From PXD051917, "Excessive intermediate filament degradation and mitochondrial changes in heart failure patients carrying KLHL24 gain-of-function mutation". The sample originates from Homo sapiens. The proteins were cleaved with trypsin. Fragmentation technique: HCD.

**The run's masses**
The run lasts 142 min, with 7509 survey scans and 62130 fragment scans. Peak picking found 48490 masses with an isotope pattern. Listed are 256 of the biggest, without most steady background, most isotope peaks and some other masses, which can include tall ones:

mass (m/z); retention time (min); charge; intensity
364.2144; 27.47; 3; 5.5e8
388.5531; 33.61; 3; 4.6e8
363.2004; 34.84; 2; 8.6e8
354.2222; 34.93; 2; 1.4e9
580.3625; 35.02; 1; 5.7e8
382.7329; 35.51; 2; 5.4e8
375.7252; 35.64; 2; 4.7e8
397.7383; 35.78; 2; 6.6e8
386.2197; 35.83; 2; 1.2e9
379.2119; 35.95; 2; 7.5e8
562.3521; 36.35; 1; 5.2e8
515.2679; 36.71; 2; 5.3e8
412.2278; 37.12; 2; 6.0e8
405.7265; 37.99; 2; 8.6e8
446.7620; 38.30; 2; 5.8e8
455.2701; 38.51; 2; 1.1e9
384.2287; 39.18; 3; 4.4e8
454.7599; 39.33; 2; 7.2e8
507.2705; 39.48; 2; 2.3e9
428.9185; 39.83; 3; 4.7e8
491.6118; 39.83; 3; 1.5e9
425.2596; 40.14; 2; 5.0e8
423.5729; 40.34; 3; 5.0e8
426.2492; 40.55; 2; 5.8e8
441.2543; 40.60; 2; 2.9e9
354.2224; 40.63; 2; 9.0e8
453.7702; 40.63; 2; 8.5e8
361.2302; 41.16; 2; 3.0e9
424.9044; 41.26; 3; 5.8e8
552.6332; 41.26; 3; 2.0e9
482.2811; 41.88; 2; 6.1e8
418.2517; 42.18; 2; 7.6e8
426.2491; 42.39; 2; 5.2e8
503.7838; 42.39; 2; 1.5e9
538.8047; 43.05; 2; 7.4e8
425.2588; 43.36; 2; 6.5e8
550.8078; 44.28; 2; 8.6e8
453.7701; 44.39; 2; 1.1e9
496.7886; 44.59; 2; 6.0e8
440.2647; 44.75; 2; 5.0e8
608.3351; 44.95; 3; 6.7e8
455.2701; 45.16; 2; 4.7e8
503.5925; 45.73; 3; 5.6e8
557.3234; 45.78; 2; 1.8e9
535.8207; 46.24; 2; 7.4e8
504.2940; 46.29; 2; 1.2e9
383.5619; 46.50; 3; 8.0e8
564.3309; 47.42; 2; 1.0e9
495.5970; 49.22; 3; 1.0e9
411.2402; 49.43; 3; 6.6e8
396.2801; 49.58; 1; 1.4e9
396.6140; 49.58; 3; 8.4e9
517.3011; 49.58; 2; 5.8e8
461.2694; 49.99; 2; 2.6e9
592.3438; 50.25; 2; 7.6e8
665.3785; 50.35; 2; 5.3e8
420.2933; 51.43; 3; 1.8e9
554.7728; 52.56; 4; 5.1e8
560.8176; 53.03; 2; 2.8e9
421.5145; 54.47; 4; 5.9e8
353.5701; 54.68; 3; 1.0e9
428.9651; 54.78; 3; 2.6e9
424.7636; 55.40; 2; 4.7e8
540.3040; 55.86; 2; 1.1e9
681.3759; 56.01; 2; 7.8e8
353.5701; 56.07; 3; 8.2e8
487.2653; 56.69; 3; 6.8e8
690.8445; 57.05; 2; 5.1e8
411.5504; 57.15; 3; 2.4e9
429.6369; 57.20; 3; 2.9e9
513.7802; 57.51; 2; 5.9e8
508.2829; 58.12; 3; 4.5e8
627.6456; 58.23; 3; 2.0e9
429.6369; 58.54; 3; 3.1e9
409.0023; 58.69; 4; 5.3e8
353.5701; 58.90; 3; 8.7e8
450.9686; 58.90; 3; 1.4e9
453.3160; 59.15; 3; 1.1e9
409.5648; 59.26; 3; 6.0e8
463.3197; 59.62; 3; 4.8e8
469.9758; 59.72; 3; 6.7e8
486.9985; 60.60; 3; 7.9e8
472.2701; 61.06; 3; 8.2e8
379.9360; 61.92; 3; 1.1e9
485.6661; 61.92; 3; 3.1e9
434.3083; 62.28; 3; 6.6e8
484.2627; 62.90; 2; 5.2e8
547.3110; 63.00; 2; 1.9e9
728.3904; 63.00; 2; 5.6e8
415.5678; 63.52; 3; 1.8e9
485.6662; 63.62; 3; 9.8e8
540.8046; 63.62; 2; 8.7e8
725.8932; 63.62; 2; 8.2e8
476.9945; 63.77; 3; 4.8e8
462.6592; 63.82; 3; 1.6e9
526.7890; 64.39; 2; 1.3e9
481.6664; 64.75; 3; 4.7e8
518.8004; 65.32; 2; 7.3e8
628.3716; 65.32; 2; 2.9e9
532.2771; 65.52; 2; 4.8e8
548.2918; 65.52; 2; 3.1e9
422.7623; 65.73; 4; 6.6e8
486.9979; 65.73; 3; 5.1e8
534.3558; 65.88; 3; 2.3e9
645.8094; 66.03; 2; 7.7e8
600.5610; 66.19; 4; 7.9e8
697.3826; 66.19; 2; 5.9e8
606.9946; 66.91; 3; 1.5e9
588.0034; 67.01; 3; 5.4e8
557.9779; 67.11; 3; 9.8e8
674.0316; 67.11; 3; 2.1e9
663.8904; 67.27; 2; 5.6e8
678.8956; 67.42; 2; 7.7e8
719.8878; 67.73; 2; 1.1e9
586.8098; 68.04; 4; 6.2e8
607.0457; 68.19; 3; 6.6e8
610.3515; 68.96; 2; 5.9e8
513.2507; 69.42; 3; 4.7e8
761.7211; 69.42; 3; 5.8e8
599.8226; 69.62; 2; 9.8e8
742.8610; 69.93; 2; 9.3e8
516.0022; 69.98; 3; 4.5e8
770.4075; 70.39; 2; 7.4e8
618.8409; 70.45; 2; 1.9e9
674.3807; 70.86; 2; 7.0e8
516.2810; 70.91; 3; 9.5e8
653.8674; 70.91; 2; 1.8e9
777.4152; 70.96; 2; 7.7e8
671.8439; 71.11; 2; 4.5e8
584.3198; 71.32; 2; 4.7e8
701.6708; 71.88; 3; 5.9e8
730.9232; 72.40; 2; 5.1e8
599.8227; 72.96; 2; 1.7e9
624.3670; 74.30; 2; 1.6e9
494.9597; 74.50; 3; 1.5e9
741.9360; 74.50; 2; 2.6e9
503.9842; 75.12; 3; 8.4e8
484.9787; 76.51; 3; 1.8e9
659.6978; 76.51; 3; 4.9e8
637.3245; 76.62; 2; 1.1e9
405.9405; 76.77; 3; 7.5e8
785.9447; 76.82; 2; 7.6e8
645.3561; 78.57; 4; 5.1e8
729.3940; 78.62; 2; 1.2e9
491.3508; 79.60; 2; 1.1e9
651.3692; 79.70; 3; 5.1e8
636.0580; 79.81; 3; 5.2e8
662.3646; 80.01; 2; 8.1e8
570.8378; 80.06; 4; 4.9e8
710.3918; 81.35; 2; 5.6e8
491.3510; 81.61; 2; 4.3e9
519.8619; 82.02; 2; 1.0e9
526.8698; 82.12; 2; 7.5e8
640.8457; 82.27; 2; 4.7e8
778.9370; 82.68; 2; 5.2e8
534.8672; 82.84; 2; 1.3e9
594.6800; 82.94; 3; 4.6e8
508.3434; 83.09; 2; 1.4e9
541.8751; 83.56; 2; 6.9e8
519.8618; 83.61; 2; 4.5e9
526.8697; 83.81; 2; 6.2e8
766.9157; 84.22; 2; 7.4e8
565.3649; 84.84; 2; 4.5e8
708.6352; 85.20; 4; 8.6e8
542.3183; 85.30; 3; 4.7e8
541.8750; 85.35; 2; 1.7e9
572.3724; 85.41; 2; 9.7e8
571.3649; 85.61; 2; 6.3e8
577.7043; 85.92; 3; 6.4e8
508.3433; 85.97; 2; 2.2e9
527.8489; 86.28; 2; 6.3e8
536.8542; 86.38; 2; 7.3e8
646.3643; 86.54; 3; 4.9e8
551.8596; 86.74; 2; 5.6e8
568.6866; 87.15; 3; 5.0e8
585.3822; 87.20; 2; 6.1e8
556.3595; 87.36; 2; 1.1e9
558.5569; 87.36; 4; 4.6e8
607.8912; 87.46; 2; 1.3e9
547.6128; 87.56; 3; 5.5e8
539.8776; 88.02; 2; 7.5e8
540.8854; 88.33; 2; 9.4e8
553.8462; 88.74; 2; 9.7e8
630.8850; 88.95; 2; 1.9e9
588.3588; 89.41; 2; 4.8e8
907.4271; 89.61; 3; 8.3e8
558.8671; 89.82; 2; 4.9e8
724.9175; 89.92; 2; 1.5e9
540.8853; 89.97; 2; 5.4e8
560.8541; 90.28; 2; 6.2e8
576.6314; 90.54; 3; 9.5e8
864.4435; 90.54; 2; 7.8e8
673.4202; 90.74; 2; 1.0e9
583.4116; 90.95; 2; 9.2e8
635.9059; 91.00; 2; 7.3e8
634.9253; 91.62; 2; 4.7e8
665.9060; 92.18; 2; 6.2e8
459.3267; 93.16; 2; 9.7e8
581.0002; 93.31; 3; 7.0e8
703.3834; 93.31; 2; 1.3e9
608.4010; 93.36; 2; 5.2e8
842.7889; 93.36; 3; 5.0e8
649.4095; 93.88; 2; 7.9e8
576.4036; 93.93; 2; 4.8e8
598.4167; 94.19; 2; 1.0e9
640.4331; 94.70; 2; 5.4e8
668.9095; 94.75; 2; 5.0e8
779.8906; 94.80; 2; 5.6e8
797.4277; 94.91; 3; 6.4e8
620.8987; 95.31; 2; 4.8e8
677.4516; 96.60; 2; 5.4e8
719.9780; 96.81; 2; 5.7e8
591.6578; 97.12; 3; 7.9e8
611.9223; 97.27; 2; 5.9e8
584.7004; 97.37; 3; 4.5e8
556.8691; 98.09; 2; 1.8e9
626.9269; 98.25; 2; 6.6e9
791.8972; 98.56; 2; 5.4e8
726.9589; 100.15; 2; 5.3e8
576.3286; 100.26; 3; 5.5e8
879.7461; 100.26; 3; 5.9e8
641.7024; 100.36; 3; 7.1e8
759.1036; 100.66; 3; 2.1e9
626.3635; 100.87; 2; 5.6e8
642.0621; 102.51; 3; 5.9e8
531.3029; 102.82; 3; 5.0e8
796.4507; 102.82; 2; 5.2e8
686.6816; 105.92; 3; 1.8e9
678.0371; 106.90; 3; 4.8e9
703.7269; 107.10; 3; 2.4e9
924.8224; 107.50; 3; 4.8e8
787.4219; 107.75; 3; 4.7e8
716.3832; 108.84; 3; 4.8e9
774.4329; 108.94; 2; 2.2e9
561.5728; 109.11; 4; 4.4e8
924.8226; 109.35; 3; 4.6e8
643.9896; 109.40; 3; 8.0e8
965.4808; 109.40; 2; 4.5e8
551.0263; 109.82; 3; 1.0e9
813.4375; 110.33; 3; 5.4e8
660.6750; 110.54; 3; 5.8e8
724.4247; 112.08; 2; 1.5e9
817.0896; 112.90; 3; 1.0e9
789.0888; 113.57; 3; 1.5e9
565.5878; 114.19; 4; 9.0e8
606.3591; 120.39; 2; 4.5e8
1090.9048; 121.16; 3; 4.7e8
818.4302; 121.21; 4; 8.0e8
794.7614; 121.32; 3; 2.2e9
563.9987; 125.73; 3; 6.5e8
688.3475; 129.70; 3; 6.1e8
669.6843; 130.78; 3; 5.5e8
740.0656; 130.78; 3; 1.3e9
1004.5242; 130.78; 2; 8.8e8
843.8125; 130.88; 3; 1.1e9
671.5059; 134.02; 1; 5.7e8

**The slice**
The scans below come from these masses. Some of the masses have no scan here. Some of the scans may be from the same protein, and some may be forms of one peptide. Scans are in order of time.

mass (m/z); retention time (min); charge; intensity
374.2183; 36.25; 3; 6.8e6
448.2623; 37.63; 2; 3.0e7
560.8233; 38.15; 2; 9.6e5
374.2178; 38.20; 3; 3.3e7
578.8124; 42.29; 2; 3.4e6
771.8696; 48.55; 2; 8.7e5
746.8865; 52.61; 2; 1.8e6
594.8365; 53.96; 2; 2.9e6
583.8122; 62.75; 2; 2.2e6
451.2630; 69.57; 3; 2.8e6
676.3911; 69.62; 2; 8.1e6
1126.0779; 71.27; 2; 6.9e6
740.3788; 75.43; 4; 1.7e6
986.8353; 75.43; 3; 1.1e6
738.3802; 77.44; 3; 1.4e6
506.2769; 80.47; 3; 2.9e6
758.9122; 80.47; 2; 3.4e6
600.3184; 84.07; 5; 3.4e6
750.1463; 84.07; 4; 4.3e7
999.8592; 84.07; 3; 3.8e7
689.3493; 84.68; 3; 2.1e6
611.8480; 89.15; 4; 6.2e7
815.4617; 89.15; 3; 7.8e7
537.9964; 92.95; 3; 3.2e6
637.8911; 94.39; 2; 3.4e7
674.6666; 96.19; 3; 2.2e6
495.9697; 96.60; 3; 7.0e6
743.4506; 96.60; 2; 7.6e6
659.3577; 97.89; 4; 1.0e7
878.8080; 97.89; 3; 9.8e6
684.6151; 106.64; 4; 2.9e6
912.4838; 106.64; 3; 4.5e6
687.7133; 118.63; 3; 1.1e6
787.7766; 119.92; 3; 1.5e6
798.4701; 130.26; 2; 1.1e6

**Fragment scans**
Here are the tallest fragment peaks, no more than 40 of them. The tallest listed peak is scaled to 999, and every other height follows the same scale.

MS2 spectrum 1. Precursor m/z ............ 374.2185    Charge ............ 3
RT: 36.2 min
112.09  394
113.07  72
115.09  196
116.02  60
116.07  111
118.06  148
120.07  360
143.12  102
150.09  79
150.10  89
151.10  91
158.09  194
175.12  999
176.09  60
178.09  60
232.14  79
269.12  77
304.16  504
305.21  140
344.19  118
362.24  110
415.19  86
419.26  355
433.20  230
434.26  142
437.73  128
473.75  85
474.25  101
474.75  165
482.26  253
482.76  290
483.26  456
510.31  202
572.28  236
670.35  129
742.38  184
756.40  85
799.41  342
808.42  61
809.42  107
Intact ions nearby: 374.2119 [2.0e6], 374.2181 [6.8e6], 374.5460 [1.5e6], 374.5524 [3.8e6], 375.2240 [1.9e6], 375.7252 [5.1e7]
Sequences that fit:
1. (tmtpro)-GGLREER, 80%
2. (tmtpro)-GGIREER, 15%
I/L variants: identical fragment masses.
Explained peaks under the best match:
112.09	imm R-NH3
158.09	y1-NH3
175.12	y1
304.16	y2
305.21	whole tag
362.24	b1
415.19	y3-H2O
419.26	b2
433.20	y3
572.28	y4-NH3
742.38	y6-NH3

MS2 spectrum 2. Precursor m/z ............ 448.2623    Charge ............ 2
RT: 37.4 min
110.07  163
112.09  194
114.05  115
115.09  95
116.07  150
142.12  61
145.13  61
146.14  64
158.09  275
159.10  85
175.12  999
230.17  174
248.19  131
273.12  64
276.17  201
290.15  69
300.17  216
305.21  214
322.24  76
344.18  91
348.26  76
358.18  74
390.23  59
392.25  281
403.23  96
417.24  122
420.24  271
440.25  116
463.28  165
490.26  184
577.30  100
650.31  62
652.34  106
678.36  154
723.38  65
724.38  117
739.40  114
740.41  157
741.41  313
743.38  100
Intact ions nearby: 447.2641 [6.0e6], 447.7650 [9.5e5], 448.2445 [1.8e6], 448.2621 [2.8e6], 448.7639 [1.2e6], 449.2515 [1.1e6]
Sequences that fit: none found

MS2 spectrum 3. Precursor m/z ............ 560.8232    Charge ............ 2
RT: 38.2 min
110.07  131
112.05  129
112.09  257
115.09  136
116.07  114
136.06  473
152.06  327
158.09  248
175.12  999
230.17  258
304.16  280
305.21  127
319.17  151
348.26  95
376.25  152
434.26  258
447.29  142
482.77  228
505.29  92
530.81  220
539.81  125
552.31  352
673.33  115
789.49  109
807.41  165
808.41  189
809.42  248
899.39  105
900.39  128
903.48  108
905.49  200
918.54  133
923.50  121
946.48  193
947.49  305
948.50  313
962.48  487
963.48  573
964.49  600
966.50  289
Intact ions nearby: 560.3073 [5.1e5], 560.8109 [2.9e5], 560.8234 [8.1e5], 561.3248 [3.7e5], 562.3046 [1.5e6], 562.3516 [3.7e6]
Sequences that fit:
1. (tmtpro)-GGLREER, 70%
2. (tmtpro)-GGIREER, 15%
I/L variants: identical fragment masses.
Explained peaks under the best match:
112.09	imm R-NH3
158.09	y1-NH3
175.12	y1
304.16	y2
305.21	whole tag
552.31	precursor-NH3++

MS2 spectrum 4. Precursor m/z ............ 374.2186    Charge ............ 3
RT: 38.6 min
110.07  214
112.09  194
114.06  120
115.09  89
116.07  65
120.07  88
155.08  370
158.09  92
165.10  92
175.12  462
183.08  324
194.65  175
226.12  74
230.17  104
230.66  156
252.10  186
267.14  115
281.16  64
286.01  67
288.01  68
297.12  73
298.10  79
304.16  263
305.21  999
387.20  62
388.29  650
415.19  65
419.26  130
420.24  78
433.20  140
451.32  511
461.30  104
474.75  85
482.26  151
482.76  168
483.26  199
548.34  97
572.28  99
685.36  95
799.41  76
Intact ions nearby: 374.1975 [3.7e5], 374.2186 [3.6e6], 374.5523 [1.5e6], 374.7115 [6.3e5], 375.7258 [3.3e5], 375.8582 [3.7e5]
Sequences that fit:
1. (tmtpro)-GGLREER, 80%
2. (tmtpro)-GGIREER, 15%
I/L variants: identical fragment masses.
Explained peaks under the best match:
112.09	imm R-NH3
158.09	y1-NH3
175.12	y1
304.16	y2
305.21	whole tag
415.19	y3-H2O
419.26	b2
433.20	y3
572.28	y4-NH3
685.36	y5-NH3

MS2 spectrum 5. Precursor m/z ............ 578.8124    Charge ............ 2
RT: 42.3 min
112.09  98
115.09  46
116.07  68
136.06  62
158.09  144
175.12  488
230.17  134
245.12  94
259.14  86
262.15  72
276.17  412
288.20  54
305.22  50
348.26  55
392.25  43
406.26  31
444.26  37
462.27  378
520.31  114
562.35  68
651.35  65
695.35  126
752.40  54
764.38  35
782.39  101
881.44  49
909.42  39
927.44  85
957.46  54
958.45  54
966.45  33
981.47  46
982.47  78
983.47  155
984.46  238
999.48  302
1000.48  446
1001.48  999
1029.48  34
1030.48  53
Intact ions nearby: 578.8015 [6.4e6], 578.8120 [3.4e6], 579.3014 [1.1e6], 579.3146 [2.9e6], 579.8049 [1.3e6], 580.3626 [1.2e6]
Sequences that fit:
1. (tmtpro)-TSSDSISR, 99%
Explained peaks:
112.09	imm R-NH3
158.09	y1-NH3
175.12	y1
245.12	y2-NH3
262.15	y2
305.22	whole tag
406.26	b1
444.26	y4-H2O
462.27	y4
695.35	b4
764.38	b5-H2O
782.39	b5

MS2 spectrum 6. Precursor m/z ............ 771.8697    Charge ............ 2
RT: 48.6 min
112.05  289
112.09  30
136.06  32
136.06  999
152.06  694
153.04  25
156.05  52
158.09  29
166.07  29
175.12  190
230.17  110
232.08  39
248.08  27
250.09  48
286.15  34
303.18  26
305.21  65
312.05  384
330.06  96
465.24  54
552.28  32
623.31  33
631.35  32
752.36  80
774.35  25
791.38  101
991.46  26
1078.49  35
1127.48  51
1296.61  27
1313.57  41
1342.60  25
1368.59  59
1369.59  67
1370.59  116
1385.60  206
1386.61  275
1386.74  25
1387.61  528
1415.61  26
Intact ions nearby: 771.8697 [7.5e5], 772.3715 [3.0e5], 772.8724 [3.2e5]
Sequences that fit:
1. (tmtpro)-C(cam)SAEC(cam)GTGIQR, 90%
Explained peaks:
112.09	imm R-NH3
158.09	y1-NH3
175.12	y1
286.15	y2-NH3
303.18	y2
305.21	whole tag
465.24	b1
552.28	b2
623.31	b3
631.35	y6
752.36	b4
774.35	y7-NH3
791.38	y7
991.46	y9
1078.49	y10
1127.48	b8

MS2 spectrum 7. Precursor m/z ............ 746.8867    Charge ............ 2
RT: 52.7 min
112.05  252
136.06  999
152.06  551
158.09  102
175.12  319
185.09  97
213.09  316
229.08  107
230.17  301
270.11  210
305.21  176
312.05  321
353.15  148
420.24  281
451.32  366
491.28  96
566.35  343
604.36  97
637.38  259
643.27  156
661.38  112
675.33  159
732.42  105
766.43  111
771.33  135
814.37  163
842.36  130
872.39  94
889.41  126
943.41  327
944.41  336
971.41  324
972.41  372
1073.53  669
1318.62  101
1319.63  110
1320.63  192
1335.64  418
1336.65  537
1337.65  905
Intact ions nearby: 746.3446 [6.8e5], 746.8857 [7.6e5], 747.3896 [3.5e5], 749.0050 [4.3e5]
Sequences that fit:
1. (tmtpro)-DALGAQNASGER, 99%
Explained peaks:
158.09	y1-NH3
175.12	y1
305.21	whole tag
420.24	b1
491.28	b2
604.36	b3
661.38	b4
732.42	b5
872.39	y9-NH3
889.41	y9
1073.53	y11

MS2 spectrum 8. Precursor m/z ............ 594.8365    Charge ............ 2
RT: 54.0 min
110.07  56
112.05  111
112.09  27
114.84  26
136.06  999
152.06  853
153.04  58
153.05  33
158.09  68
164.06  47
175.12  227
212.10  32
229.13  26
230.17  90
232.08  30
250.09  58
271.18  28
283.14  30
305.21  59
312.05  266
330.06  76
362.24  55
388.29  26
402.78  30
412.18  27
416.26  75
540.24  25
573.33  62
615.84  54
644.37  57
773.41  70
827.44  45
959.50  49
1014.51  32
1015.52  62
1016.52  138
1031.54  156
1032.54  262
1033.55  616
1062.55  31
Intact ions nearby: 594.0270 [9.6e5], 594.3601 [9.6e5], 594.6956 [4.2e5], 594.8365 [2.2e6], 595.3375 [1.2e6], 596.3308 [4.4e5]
Sequences that fit:
1. (tmtpro)-GPNAEQLR, 90%
Explained peaks:
112.09	imm R-NH3
158.09	y1-NH3
175.12	y1
271.18	y2-NH3
305.21	whole tag
362.24	b1
416.26	y3
573.33	b3
644.37	b4
773.41	b5
827.44	y7

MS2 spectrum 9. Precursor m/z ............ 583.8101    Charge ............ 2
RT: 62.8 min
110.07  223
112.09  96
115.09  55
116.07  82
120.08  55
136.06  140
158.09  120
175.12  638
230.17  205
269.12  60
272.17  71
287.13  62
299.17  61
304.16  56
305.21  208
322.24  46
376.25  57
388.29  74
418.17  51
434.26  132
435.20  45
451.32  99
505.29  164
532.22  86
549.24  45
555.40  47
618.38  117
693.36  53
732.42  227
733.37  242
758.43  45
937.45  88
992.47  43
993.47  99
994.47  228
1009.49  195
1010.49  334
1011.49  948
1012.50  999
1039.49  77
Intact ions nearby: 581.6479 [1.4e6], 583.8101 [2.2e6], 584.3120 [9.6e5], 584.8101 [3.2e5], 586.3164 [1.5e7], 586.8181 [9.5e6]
Sequences that fit:
1. (tmtpro)-EALNMER, 99%
Explained peaks:
112.09	imm R-NH3
158.09	y1-NH3
175.12	y1
287.13	y2-NH3
299.17	internal ALN
304.16	y2
305.21	whole tag
418.17	y3-NH3
434.26	b1
435.20	y3
505.29	b2
532.22	y4-NH3
549.24	y4
618.38	b3
732.42	b4
733.37	y6

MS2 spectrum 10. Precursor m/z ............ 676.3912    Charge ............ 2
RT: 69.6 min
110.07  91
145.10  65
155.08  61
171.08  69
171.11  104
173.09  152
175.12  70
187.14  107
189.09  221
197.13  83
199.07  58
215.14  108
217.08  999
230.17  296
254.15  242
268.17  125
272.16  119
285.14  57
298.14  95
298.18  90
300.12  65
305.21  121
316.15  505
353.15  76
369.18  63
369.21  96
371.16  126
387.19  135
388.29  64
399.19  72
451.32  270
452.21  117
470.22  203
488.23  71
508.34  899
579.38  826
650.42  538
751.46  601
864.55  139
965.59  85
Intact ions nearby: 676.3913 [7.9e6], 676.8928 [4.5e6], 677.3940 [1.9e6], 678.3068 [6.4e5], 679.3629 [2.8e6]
Sequences that fit:
1. SEVATLTAAGK(tmtpro), 99%
Explained peaks:
145.10	internal AT-CO
155.08	internal AT-H2O
171.11	internal VA
173.09	internal AT
187.14	internal TL-CO
189.09	a2
197.13	internal TL-H2O
199.07	b2-H2O
215.14	internal TL
217.08	b2
254.15	internal VAT-H2O
272.16	internal VAT
298.14	b3-H2O
305.21	whole tag
316.15	b3
369.18	b4-H2O
387.19	b4
451.32	y1
470.22	b5-H2O
488.23	b5
508.34	y2
579.38	y3
650.42	y4
751.46	y5
864.55	y6
965.59	y7

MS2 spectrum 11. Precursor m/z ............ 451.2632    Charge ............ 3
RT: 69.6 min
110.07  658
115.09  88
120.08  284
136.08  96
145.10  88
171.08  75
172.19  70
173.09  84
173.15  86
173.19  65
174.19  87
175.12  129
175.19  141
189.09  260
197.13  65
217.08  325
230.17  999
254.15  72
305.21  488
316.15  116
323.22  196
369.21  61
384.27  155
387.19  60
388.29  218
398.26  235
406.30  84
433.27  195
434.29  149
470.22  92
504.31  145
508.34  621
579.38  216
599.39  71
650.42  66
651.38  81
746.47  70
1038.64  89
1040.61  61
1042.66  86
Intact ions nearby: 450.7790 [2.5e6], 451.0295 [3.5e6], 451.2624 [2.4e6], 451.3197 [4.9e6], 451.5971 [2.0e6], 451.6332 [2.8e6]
The same neutral mass as scan 10, at another charge and at about the same time. Shared peaks include scan 10's b2, b3, b4, y2, y3 and y4.
Sequences that fit:
1. SEVATLTAAGK(tmtpro), 99%
Explained peaks:
189.09	a2
217.08	b2
305.21	whole tag
316.15	b3
387.19	b4
434.29	y1-NH3
470.22	b5-H2O
508.34	y2
579.38	y3
650.42	y4

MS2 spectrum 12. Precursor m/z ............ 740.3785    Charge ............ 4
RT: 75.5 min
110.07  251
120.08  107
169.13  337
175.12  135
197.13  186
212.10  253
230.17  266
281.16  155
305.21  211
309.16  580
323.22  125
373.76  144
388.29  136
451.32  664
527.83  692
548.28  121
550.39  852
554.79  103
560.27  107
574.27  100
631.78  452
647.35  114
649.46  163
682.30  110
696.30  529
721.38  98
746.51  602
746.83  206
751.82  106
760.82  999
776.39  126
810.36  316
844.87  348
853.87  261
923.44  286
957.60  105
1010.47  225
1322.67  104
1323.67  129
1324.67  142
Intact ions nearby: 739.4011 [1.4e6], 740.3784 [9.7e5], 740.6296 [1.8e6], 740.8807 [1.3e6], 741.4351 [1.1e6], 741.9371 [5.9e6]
Sequences that fit:
1. (tmtpro)-SNSQSDSHDEEVSPTPPNPVVK(tmtpro), 99%
Explained peaks:
110.07	imm H
169.13	internal PV-CO
197.13	internal PV
212.10	internal PN
305.21	whole tag
309.16	internal PPN
373.76	y4++
451.32	y1
527.83	y7++
550.39	y2
574.27	b8++
631.78	b9++
649.46	y3
696.30	b10++
721.38	b4
746.51	y4
751.82	b11-H2O++
760.82	b11++
810.36	b12++
844.87	b13-H2O++
853.87	b13++
923.44	b6
957.60	y6
1010.47	b7

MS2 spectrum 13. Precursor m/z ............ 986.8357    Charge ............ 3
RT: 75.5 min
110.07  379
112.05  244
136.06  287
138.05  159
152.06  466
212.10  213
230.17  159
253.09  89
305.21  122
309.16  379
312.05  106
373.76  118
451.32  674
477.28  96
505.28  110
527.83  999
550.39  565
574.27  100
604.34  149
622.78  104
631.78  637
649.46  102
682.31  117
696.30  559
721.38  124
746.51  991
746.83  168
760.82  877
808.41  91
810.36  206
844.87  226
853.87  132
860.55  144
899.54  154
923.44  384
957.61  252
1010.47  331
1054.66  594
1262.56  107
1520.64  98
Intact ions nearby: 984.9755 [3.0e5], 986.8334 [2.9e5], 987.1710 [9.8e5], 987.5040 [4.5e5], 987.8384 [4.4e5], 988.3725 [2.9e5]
The same neutral mass as scan 12, in a different charge state and at about the same time. Recurring here: that scan's b13++, y1, y2, y3, y4, y4++, y6 and y7++.
Sequences that fit:
1. (tmtpro)-SNSQSDSHDEEVSPTPPNPVVK(tmtpro), 99%
Explained peaks:
110.07	imm H
212.10	internal PN
253.09	internal HD
305.21	whole tag
309.16	internal PPN
373.76	y4++
451.32	y1
505.28	internal PPNPV
527.83	y7++
550.39	y2
574.27	b8++
604.34	internal PPNPVV
622.78	b9-H2O++
631.78	b9++
649.46	y3
696.30	b10++
721.38	b4
746.51	y4
760.82	b11++
808.41	b5
810.36	b12++
844.87	b13-H2O++
853.87	b13++
860.55	y5
923.44	b6
957.61	y6
1010.47	b7
1054.66	y7
1262.56	b9
1520.64	b11

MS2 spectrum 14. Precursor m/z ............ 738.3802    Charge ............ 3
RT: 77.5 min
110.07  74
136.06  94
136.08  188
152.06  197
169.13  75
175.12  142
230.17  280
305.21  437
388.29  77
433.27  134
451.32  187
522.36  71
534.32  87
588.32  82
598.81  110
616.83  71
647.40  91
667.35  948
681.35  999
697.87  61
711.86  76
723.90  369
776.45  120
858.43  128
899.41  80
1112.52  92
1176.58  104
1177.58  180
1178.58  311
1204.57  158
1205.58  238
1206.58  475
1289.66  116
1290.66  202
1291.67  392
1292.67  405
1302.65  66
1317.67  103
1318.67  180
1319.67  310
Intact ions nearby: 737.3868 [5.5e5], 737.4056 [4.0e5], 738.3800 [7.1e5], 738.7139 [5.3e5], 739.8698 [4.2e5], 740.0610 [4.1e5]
Sequences that fit:
1. NRAEQWNVNYVETSAK(tmtpro), 70%
Explained peaks:
136.08	imm Y
305.21	whole tag
451.32	y1
522.36	y2
899.41	b7
1112.52	b9

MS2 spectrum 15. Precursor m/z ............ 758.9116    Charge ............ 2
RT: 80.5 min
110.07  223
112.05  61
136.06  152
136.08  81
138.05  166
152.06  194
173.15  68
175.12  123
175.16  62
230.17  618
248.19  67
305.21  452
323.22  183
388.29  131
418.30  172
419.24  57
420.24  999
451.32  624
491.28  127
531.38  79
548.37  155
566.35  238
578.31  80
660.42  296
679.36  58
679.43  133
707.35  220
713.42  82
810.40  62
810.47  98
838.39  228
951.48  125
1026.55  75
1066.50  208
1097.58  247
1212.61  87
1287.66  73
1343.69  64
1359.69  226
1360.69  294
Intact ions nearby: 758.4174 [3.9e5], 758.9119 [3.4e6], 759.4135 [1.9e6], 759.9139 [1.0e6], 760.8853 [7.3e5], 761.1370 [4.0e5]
Sequences that fit:
1. (tmtpro)-N(deam)ASEMIDK(tmtpro), 99%
Explained peaks:
305.21	whole tag
420.24	b1
451.32	y1
491.28	b2
566.35	y2
578.31	b3
679.36	a4
679.43	y3
707.35	b4
810.40	a5
810.47	y4
838.39	b5
951.48	b6
1026.55	y6
1066.50	b7
1097.58	y7

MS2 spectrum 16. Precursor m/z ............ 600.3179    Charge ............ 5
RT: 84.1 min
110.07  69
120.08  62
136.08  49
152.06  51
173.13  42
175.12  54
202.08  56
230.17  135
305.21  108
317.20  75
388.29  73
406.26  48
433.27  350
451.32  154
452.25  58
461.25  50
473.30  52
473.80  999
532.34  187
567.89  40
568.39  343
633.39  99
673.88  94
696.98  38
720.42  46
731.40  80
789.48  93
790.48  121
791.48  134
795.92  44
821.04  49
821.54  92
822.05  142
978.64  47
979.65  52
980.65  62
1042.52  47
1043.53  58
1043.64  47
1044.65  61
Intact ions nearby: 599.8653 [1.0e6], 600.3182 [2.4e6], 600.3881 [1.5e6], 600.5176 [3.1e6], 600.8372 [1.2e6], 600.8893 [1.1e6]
Sequences that fit:
1. (tmtpro)-QVTSNSLSGTQEDGLDDPRLEK(tmtpro), 90%
Explained peaks:
202.08	internal SN
305.21	whole tag
433.27	b1
451.32	y1
473.80	y5++
532.34	b2
633.39	b3
673.88	y9++
720.42	b4
731.40	y10++
795.92	y11++

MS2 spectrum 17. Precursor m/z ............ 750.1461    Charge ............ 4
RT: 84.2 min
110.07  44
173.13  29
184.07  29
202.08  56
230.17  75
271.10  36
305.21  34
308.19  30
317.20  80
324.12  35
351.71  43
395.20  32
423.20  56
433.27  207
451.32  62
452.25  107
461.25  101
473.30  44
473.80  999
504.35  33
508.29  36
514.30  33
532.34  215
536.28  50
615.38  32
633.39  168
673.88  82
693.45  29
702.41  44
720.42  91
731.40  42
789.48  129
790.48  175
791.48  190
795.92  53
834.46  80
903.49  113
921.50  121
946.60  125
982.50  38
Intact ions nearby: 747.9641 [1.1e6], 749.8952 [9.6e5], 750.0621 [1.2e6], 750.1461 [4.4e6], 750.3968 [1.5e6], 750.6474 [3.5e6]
The same neutral mass as scan 16, in a different charge state and at about the same time. The peaks in common include scan 16's b2, b3, b4, y1, y5++, y9++, y10++ and y11++.
Sequences that fit:
1. (tmtpro)-QVTSNSLSGTQEDGLDDPRLEK(tmtpro), 99%
Explained peaks:
184.07	internal SN-H2O
202.08	internal SN
305.21	whole tag
433.27	b1
451.32	y1
473.80	y5++
504.35	a2
532.34	b2
615.38	b3-H2O
633.39	b3
673.88	y9++
693.45	y3
702.41	b4-H2O
720.42	b4
731.40	y10++
795.92	y11++
834.46	b5
903.49	b6-H2O
921.50	b6
946.60	y5
982.50	y15++

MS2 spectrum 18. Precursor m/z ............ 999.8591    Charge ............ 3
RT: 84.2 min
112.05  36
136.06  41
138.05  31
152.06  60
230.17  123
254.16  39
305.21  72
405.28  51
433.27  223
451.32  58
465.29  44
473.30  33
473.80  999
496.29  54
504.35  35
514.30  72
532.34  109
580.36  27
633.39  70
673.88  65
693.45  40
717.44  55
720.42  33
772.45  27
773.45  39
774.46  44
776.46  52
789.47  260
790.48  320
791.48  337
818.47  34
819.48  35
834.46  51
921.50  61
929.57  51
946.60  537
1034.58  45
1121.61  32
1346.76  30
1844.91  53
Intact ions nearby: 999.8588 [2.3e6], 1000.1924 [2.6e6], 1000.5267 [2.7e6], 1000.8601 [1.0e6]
The same neutral mass as scan 17, at another charge and at about the same time. Shared peaks include scan 17's b4, b5, b6, y1, y3, y5, y5++ and y9++.
Sequences that fit:
1. (tmtpro)-QVTSNSLSGTQEDGLDDPRLEK(tmtpro), 99%
Explained peaks:
254.16	internal PR
305.21	whole tag
405.28	a1
433.27	b1
451.32	y1
465.29	y5-NH3++
473.80	y5++
496.29	internal PRLE
504.35	a2
532.34	b2
580.36	y2
633.39	b3
673.88	y9++
693.45	y3
720.42	b4
834.46	b5
921.50	b6
929.57	y5-NH3
946.60	y5
1034.58	b7
1121.61	b8
1346.76	y9

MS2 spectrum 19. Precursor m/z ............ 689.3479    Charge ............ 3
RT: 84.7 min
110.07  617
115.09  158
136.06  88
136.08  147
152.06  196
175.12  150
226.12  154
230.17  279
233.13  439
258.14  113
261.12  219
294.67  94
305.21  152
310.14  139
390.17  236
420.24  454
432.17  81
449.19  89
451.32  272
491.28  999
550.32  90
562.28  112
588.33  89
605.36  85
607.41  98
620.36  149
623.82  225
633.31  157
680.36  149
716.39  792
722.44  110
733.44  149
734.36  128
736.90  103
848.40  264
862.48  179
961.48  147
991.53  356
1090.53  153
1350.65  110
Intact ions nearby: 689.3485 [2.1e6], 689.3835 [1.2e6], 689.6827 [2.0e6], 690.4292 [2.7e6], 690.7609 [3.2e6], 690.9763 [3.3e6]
Sequences that fit:
1. (tmtpro)-DAPQPYELNTAINC(cam)R, 99%
Explained peaks:
136.08	imm Y
175.12	y1
226.12	internal PQ
233.13	internal PY-CO
261.12	internal PY
305.21	whole tag
390.17	internal PYE
420.24	b1
432.17	y3-NH3
449.19	y3
491.28	b2
562.28	y4
588.33	b3
633.31	y5
716.39	b4
734.36	y6
848.40	y7
961.48	y8
1090.53	y9
1350.65	y11

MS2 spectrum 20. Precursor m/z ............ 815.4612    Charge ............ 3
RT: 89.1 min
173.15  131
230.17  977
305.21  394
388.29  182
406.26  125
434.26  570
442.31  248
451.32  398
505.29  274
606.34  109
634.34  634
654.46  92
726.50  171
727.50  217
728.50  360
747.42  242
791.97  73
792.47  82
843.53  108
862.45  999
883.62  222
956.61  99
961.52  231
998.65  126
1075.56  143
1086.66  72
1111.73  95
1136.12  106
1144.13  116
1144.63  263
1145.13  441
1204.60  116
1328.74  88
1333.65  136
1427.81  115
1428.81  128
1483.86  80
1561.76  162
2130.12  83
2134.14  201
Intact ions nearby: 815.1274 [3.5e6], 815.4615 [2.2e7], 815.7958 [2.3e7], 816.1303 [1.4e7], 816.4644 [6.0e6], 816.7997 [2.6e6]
Sequences that fit:
1. (tmtpro)-EAELDVNEELDK(tmtpro)K(tmtpro), 99%
Explained peaks:
305.21	whole tag
406.26	a1
434.26	b1
442.31	y2++
451.32	y1
505.29	b2
606.34	a3
634.34	b3
747.42	b4
791.97	y8++
792.47	y8++ M+1
862.45	b5
883.62	y2
961.52	b6
998.65	y3
1075.56	b7
1111.73	y4
1204.60	b8
1333.65	b9
1483.86	y7
1561.76	b11

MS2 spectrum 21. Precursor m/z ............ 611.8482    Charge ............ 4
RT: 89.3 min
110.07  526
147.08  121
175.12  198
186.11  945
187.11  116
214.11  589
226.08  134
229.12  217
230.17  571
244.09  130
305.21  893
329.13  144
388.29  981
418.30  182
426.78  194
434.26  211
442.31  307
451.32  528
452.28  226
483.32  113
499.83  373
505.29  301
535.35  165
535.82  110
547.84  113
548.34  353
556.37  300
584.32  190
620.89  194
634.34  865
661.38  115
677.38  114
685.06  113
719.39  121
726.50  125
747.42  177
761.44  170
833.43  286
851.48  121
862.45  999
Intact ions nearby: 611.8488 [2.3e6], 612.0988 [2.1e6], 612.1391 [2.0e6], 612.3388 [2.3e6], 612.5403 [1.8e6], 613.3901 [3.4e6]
Same neutral mass as scan 20, at another charge and at about the same time. The peaks in common include scan 20's b1, b2, b3, b4, b5, y1 and y2++.
Sequences that fit:
1. (tmtpro)-EAELDVNEELDK(tmtpro)K(tmtpro), 99%
Explained peaks:
305.21	whole tag
434.26	b1
442.31	y2++
451.32	y1
499.83	y3++
505.29	b2
556.37	y4++
620.89	y5++
634.34	b3
747.42	b4
862.45	b5

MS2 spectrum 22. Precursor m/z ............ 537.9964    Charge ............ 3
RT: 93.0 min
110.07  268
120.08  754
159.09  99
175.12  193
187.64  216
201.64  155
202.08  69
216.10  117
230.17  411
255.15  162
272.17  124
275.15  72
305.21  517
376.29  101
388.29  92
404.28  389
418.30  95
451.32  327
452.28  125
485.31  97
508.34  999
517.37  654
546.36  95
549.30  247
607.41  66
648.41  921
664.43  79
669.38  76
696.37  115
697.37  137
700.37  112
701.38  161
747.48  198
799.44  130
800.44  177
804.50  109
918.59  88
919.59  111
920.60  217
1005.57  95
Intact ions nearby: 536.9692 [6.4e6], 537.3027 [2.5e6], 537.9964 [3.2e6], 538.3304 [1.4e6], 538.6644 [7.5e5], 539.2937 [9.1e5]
Sequences that fit:
1. (tmtpro)-VIMVGSGGVGK(tmtpro), 99%
Explained peaks:
202.08	internal GSG
305.21	whole tag
376.29	a1
404.28	b1
451.32	y1
508.34	y2
517.37	b2
607.41	y3
648.41	b3
664.43	y4
747.48	b4
804.50	b5
1005.57	b8

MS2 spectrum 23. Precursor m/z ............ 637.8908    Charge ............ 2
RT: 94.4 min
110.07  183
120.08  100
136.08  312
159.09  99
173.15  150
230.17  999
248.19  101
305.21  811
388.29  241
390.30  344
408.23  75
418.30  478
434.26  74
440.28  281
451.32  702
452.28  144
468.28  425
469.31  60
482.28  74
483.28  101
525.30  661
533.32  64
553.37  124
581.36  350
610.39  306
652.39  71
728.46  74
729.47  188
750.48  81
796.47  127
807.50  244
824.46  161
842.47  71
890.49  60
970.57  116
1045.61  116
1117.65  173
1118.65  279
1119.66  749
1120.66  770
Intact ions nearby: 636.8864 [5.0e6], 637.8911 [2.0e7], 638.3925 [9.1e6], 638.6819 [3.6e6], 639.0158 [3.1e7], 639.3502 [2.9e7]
Sequences that fit: none found

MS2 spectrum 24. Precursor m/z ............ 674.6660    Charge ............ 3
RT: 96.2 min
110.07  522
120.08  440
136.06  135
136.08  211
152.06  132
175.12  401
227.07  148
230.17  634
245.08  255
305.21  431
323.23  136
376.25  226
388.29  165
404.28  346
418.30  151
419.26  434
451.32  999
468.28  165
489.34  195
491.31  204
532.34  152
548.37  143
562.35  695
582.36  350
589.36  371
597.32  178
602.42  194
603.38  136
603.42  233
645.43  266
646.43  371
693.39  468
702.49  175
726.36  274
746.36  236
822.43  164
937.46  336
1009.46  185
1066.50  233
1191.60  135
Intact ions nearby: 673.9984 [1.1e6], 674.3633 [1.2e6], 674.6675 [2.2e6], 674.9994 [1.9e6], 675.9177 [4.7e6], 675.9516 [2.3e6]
Sequences that fit:
1. (tmtpro)-VSAMEDEMNEMK(tmtpro), 99%
Explained peaks:
305.21	whole tag
404.28	b1
451.32	y1
491.31	b2
562.35	b3
582.36	y2
693.39	b4
822.43	b5
937.46	b6
1066.50	b7

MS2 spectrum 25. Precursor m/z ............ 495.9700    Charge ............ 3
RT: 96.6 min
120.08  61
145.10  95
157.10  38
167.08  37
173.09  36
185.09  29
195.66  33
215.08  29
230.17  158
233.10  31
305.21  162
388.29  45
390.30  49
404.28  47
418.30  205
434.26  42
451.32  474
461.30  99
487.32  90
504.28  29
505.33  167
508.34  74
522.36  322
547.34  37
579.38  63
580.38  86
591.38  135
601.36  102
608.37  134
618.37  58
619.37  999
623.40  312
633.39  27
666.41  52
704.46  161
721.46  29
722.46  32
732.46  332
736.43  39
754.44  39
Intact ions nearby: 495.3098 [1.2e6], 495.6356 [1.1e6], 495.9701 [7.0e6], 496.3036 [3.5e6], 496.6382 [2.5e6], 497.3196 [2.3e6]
Sequences that fit:
1. (tmtpro)-LSNLMTAK(tmtpro), 99%
Explained peaks:
145.10	internal TA-CO
173.09	internal TA
215.08	internal MT-H2O
233.10	internal MT
305.21	whole tag
390.30	a1
418.30	b1
451.32	y1
487.32	b2-H2O
505.33	b2
522.36	y2
591.38	a3
601.36	b3-H2O
619.37	b3
623.40	y3
704.46	a4
732.46	b4
736.43	y4-H2O
754.44	y4
Looks chimeric with: (tmtpro)-VGFLPSAGK(tmtpro) [z=3] - b2 461.30, y2 508.34, y3 579.38, b3 608.37, y4 666.41, b4 721.46

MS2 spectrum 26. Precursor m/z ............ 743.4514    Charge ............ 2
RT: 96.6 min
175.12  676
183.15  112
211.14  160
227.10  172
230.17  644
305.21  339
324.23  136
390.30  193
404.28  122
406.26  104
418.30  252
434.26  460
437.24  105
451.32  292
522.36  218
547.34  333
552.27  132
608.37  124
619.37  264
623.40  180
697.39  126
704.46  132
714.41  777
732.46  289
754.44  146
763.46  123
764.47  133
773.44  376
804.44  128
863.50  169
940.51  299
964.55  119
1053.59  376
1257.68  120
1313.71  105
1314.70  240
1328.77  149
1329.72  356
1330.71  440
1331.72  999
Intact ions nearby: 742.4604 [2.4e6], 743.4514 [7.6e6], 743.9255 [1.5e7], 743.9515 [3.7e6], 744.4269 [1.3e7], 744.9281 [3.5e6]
Same neutral mass as scan 25, in a different charge state and at about the same time. Recurring here: that scan's b1, b3, b4, y1, y2, y3 and y4.
Sequences that fit:
1. (tmtpro)-LSNLMTAK(tmtpro), 99%
Explained peaks:
305.21	whole tag
390.30	a1
418.30	b1
451.32	y1
522.36	y2
619.37	b3
623.40	y3
704.46	a4
732.46	b4
754.44	y4
863.50	b5
964.55	b6

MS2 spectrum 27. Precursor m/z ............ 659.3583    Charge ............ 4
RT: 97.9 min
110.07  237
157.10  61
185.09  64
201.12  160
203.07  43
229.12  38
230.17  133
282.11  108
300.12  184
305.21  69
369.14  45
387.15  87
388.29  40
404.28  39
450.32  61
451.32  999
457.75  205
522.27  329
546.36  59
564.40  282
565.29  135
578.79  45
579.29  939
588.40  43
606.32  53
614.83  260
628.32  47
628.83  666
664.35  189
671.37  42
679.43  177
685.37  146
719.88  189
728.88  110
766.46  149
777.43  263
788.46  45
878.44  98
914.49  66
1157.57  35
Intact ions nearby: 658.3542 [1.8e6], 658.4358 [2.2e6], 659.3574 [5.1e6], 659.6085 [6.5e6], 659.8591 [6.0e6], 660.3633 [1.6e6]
Sequences that fit:
1. (tmtpro)-TEEIHENVISPSDLSDIK(tmtpro), 99%
Explained peaks:
110.07	imm H
157.10	internal SP-CO
185.09	internal SP
201.12	internal IS
203.07	internal SD
229.12	internal DL
282.11	internal PSD-H2O
300.12	internal PSD
305.21	whole tag
387.15	internal SPSD
451.32	y1
457.75	b5++
522.27	b6++
564.40	y2
579.29	b7++
628.83	b8++
664.35	b3
679.43	y3
685.37	b9++
719.88	b10-H2O++
728.88	b10++
766.46	y4
777.43	b4
878.44	b13++
914.49	b5
1157.57	b7

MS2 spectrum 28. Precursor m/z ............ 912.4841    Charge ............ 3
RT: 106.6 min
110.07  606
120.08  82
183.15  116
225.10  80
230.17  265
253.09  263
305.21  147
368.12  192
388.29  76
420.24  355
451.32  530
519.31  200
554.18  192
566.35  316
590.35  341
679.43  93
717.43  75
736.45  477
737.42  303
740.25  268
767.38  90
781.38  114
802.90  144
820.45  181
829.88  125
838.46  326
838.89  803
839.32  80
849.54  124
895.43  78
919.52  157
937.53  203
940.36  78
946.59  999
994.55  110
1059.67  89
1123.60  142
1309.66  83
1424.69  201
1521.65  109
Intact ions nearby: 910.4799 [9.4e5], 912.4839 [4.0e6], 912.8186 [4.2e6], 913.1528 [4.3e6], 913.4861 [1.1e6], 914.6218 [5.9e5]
Sequences that fit:
1. (tmtpro)-DVAFTVGEGEDHDIPIGIDK(tmtpro), 99%
Explained peaks:
110.07	imm H
120.08	imm F
225.10	internal DH-CO
253.09	internal DH
305.21	whole tag
368.12	internal DHD
420.24	b1
451.32	y1
519.31	b2
566.35	y2
590.35	b3
679.43	y3
736.45	y4
737.42	b4
781.38	b12++
820.45	b5-H2O
829.88	b13-H2O++
838.46	b5
838.89	b13++
849.54	y5
895.43	b14++
919.52	b6-H2O
937.53	b6
946.59	y6
994.55	b7
1059.67	y7
1123.60	b8
1309.66	b10
1424.69	b11

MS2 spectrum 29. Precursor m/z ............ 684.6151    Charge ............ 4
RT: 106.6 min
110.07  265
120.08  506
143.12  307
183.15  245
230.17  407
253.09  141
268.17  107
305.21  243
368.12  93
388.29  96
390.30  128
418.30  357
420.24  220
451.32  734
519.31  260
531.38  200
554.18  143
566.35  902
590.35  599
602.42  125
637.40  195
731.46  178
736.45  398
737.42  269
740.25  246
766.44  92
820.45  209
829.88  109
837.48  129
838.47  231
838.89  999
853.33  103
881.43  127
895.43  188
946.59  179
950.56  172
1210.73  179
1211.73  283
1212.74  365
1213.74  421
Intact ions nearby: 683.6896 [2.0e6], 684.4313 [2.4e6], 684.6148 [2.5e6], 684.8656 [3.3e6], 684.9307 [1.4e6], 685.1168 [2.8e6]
The same neutral mass as scan 28, in a different charge state and at about the same time. Shared peaks include that scan's b4, b5, b13++, b14++, y1, y2, y4 and y6.
Sequences that fit:
1. (tmtpro)-DVAFTVGEGEDHDIPIGIDK(tmtpro), 99%
Explained peaks:
110.07	imm H
120.08	imm F
253.09	internal DH
268.17	internal PIG
305.21	whole tag
368.12	internal DHD
420.24	b1
451.32	y1
519.31	b2
566.35	y2
590.35	b3
736.45	y4
737.42	b4
820.45	b5-H2O
829.88	b13-H2O++
838.47	b5
838.89	b13++
895.43	b14++
946.59	y6

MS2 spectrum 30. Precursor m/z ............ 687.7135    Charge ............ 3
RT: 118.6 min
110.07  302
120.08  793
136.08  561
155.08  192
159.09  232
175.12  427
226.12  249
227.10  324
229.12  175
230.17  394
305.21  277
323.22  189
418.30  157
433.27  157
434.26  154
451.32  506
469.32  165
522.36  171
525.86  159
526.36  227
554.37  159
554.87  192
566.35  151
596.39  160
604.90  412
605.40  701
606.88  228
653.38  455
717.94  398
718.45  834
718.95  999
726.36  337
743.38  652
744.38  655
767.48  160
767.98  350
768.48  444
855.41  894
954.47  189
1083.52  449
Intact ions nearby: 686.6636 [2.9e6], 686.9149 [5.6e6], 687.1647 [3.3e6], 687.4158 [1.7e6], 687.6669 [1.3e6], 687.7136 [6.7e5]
Sequences that fit:
1. (tmtpro)-EYEEVEVLLSDK(tmtpro), 99%
Explained peaks:
136.08	imm Y
305.21	whole tag
434.26	b1
451.32	y1
566.35	y2
653.38	y3
726.36	b3
855.41	b4
954.47	b5
1083.52	b6

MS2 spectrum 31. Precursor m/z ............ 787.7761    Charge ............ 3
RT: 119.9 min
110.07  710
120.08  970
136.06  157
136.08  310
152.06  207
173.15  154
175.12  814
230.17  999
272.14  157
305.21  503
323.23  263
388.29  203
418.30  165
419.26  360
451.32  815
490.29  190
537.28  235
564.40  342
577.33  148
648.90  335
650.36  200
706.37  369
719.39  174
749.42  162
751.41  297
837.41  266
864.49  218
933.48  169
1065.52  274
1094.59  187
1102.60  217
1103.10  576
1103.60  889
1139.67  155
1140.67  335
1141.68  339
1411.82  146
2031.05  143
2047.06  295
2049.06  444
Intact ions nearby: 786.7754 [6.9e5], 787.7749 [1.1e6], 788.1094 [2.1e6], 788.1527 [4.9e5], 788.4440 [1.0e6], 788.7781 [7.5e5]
Sequences that fit:
1. (tmtpro)-NASEMIDK(tmtpro)LTLTFNR, 99%
Explained peaks:
120.08	imm F
175.12	y1
272.14	y2-NH3
305.21	whole tag
419.26	b1
490.29	b2
537.28	y4
577.33	b3
648.90	y8++
650.36	y5
706.37	b4
749.42	b8++
751.41	y6
837.41	b5
864.49	y7
1065.52	b7
1411.82	y9

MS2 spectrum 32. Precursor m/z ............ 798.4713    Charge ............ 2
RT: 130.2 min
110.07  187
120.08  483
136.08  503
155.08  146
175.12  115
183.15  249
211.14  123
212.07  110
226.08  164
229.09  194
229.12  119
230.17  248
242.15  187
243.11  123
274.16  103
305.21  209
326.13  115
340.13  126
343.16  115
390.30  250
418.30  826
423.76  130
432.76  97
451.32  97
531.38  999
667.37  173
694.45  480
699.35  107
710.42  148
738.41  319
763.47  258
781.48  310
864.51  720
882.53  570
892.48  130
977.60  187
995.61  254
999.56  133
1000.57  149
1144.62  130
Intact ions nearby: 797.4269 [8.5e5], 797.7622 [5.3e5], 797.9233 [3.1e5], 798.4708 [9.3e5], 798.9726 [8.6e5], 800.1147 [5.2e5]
Sequences that fit:
1. (tmtpro)-IIYSTLLQNNI, 99%
Explained peaks:
136.08	imm Y
229.09	internal NN
229.12	y2-NH3
242.15	internal LQ
243.11	internal QN
305.21	whole tag
343.16	y3-NH3
390.30	a1
418.30	b1
531.38	b2
694.45	b3
763.47	b4-H2O
781.48	b4
864.51	b5-H2O
882.53	b5
977.60	b6-H2O
995.61	b6
Looks chimeric with: (tmtpro)-TFGGAPGFPLGSPLSSPVFPR [z=3] - y1 175.12, b4 667.37, b5 738.41, b7 892.48, y9 999.56

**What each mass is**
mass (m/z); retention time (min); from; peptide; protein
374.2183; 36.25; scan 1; (tmtpro)-GGLREER (I or L uncertain); NARS2 (or a close relative)
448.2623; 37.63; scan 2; not assigned; -
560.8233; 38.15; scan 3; (tmtpro)-GGLREER (I or L uncertain); NARS2 (or a close relative)
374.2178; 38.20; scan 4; (tmtpro)-GGLREER (I or L uncertain); NARS2 (or a close relative)
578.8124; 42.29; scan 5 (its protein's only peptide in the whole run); (tmtpro)-TSSDSISR; COMMD9 (rests on one peptide)
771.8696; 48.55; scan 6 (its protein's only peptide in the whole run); (tmtpro)-C(cam)SAEC(cam)GTGIQR; ADAMTSL4 (rests on one peptide)
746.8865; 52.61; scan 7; (tmtpro)-DALGAQNASGER; NARS2
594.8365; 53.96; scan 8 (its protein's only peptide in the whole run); (tmtpro)-GPNAEQLR; PPP6R1 (rests on one peptide)
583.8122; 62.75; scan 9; (tmtpro)-EALNMER; L1RE1
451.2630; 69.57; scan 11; SEVATLTAAGK(tmtpro); ATP5F1C
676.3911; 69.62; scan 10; SEVATLTAAGK(tmtpro); ATP5F1C
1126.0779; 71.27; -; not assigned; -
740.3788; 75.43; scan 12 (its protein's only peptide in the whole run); (tmtpro)-SNSQSDSHDEEVSPTPPNPVVK(tmtpro); PRKAR1B (rests on one peptide)
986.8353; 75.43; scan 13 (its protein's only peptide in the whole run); (tmtpro)-SNSQSDSHDEEVSPTPPNPVVK(tmtpro); PRKAR1B (rests on one peptide)
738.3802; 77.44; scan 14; NRAEQWNVNYVETSAK(tmtpro) (uncertain); RALA, if the peptide is right
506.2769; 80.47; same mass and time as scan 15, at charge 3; (tmtpro)-N(deam)ASEMIDK(tmtpro); ATP5F1C
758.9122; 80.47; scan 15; (tmtpro)-N(deam)ASEMIDK(tmtpro); ATP5F1C
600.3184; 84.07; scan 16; (tmtpro)-QVTSNSLSGTQEDGLDDPRLEK(tmtpro); LRPAP1
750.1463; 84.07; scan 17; (tmtpro)-QVTSNSLSGTQEDGLDDPRLEK(tmtpro); LRPAP1
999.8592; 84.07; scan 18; (tmtpro)-QVTSNSLSGTQEDGLDDPRLEK(tmtpro); LRPAP1
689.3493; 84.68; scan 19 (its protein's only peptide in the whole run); (tmtpro)-DAPQPYELNTAINC(cam)R; MEPCE (rests on one peptide)
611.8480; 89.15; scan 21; (tmtpro)-EAELDVNEELDK(tmtpro)K(tmtpro); PAFAH1B1
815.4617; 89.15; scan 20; (tmtpro)-EAELDVNEELDK(tmtpro)K(tmtpro); PAFAH1B1
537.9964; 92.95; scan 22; (tmtpro)-VIMVGSGGVGK(tmtpro); RALA (or a close relative)
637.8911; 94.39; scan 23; not assigned; -
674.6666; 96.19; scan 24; (tmtpro)-VSAMEDEMNEMK(tmtpro); L1RE1
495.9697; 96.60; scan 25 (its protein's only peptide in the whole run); (tmtpro)-LSNLMTAK(tmtpro); SGPL1 (rests on one peptide)
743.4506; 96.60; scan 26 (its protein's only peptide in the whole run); (tmtpro)-LSNLMTAK(tmtpro); SGPL1 (rests on one peptide)
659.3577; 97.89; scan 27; (tmtpro)-TEEIHENVISPSDLSDIK(tmtpro); LRPAP1
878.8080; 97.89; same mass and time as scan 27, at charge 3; (tmtpro)-TEEIHENVISPSDLSDIK(tmtpro); LRPAP1
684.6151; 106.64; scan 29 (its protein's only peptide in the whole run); (tmtpro)-DVAFTVGEGEDHDIPIGIDK(tmtpro); FKBP5 (rests on one peptide)
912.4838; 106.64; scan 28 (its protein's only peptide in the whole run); (tmtpro)-DVAFTVGEGEDHDIPIGIDK(tmtpro); FKBP5 (rests on one peptide)
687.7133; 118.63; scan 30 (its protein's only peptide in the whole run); (tmtpro)-EYEEVEVLLSDK(tmtpro); EDEM3 (rests on one peptide)
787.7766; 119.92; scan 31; (tmtpro)-NASEMIDK(tmtpro)LTLTFNR; ATP5F1C
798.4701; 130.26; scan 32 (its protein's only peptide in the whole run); (tmtpro)-IIYSTLLQNNI; SLC25A46 (rests on one peptide)

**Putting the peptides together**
- Scans 1, 3, 4 and 7: 2 peptides of Asparaginyl-tRNA synthetase (NARS2, Q96I59). These scans cover residues 32-43 and 405-411 of its 477 residues. 1 of the peptides could also come from a close relative.
- Scans 9 and 24: 2 peptides of LINE-1 retrotransposable element ORF1 protein (L1RE1, Q9UN81). These scans cover residues 118-129 and 319-325 of its 338 residues.
- Scans 10, 11, 15 and 31: 3 peptides of ATP synthase F(1) complex subunit gamma, mitochondrial (ATP5F1C, P36542). These scans cover residues 116-126 and 263-277 of its 298 residues.
- Scans 16, 17, 18 and 27: 2 peptides of Alpha-2-macroglobulin receptor-associated protein (LRPAP1, P30533). These scans cover residues 132-153 and 196-213 of its 357 residues.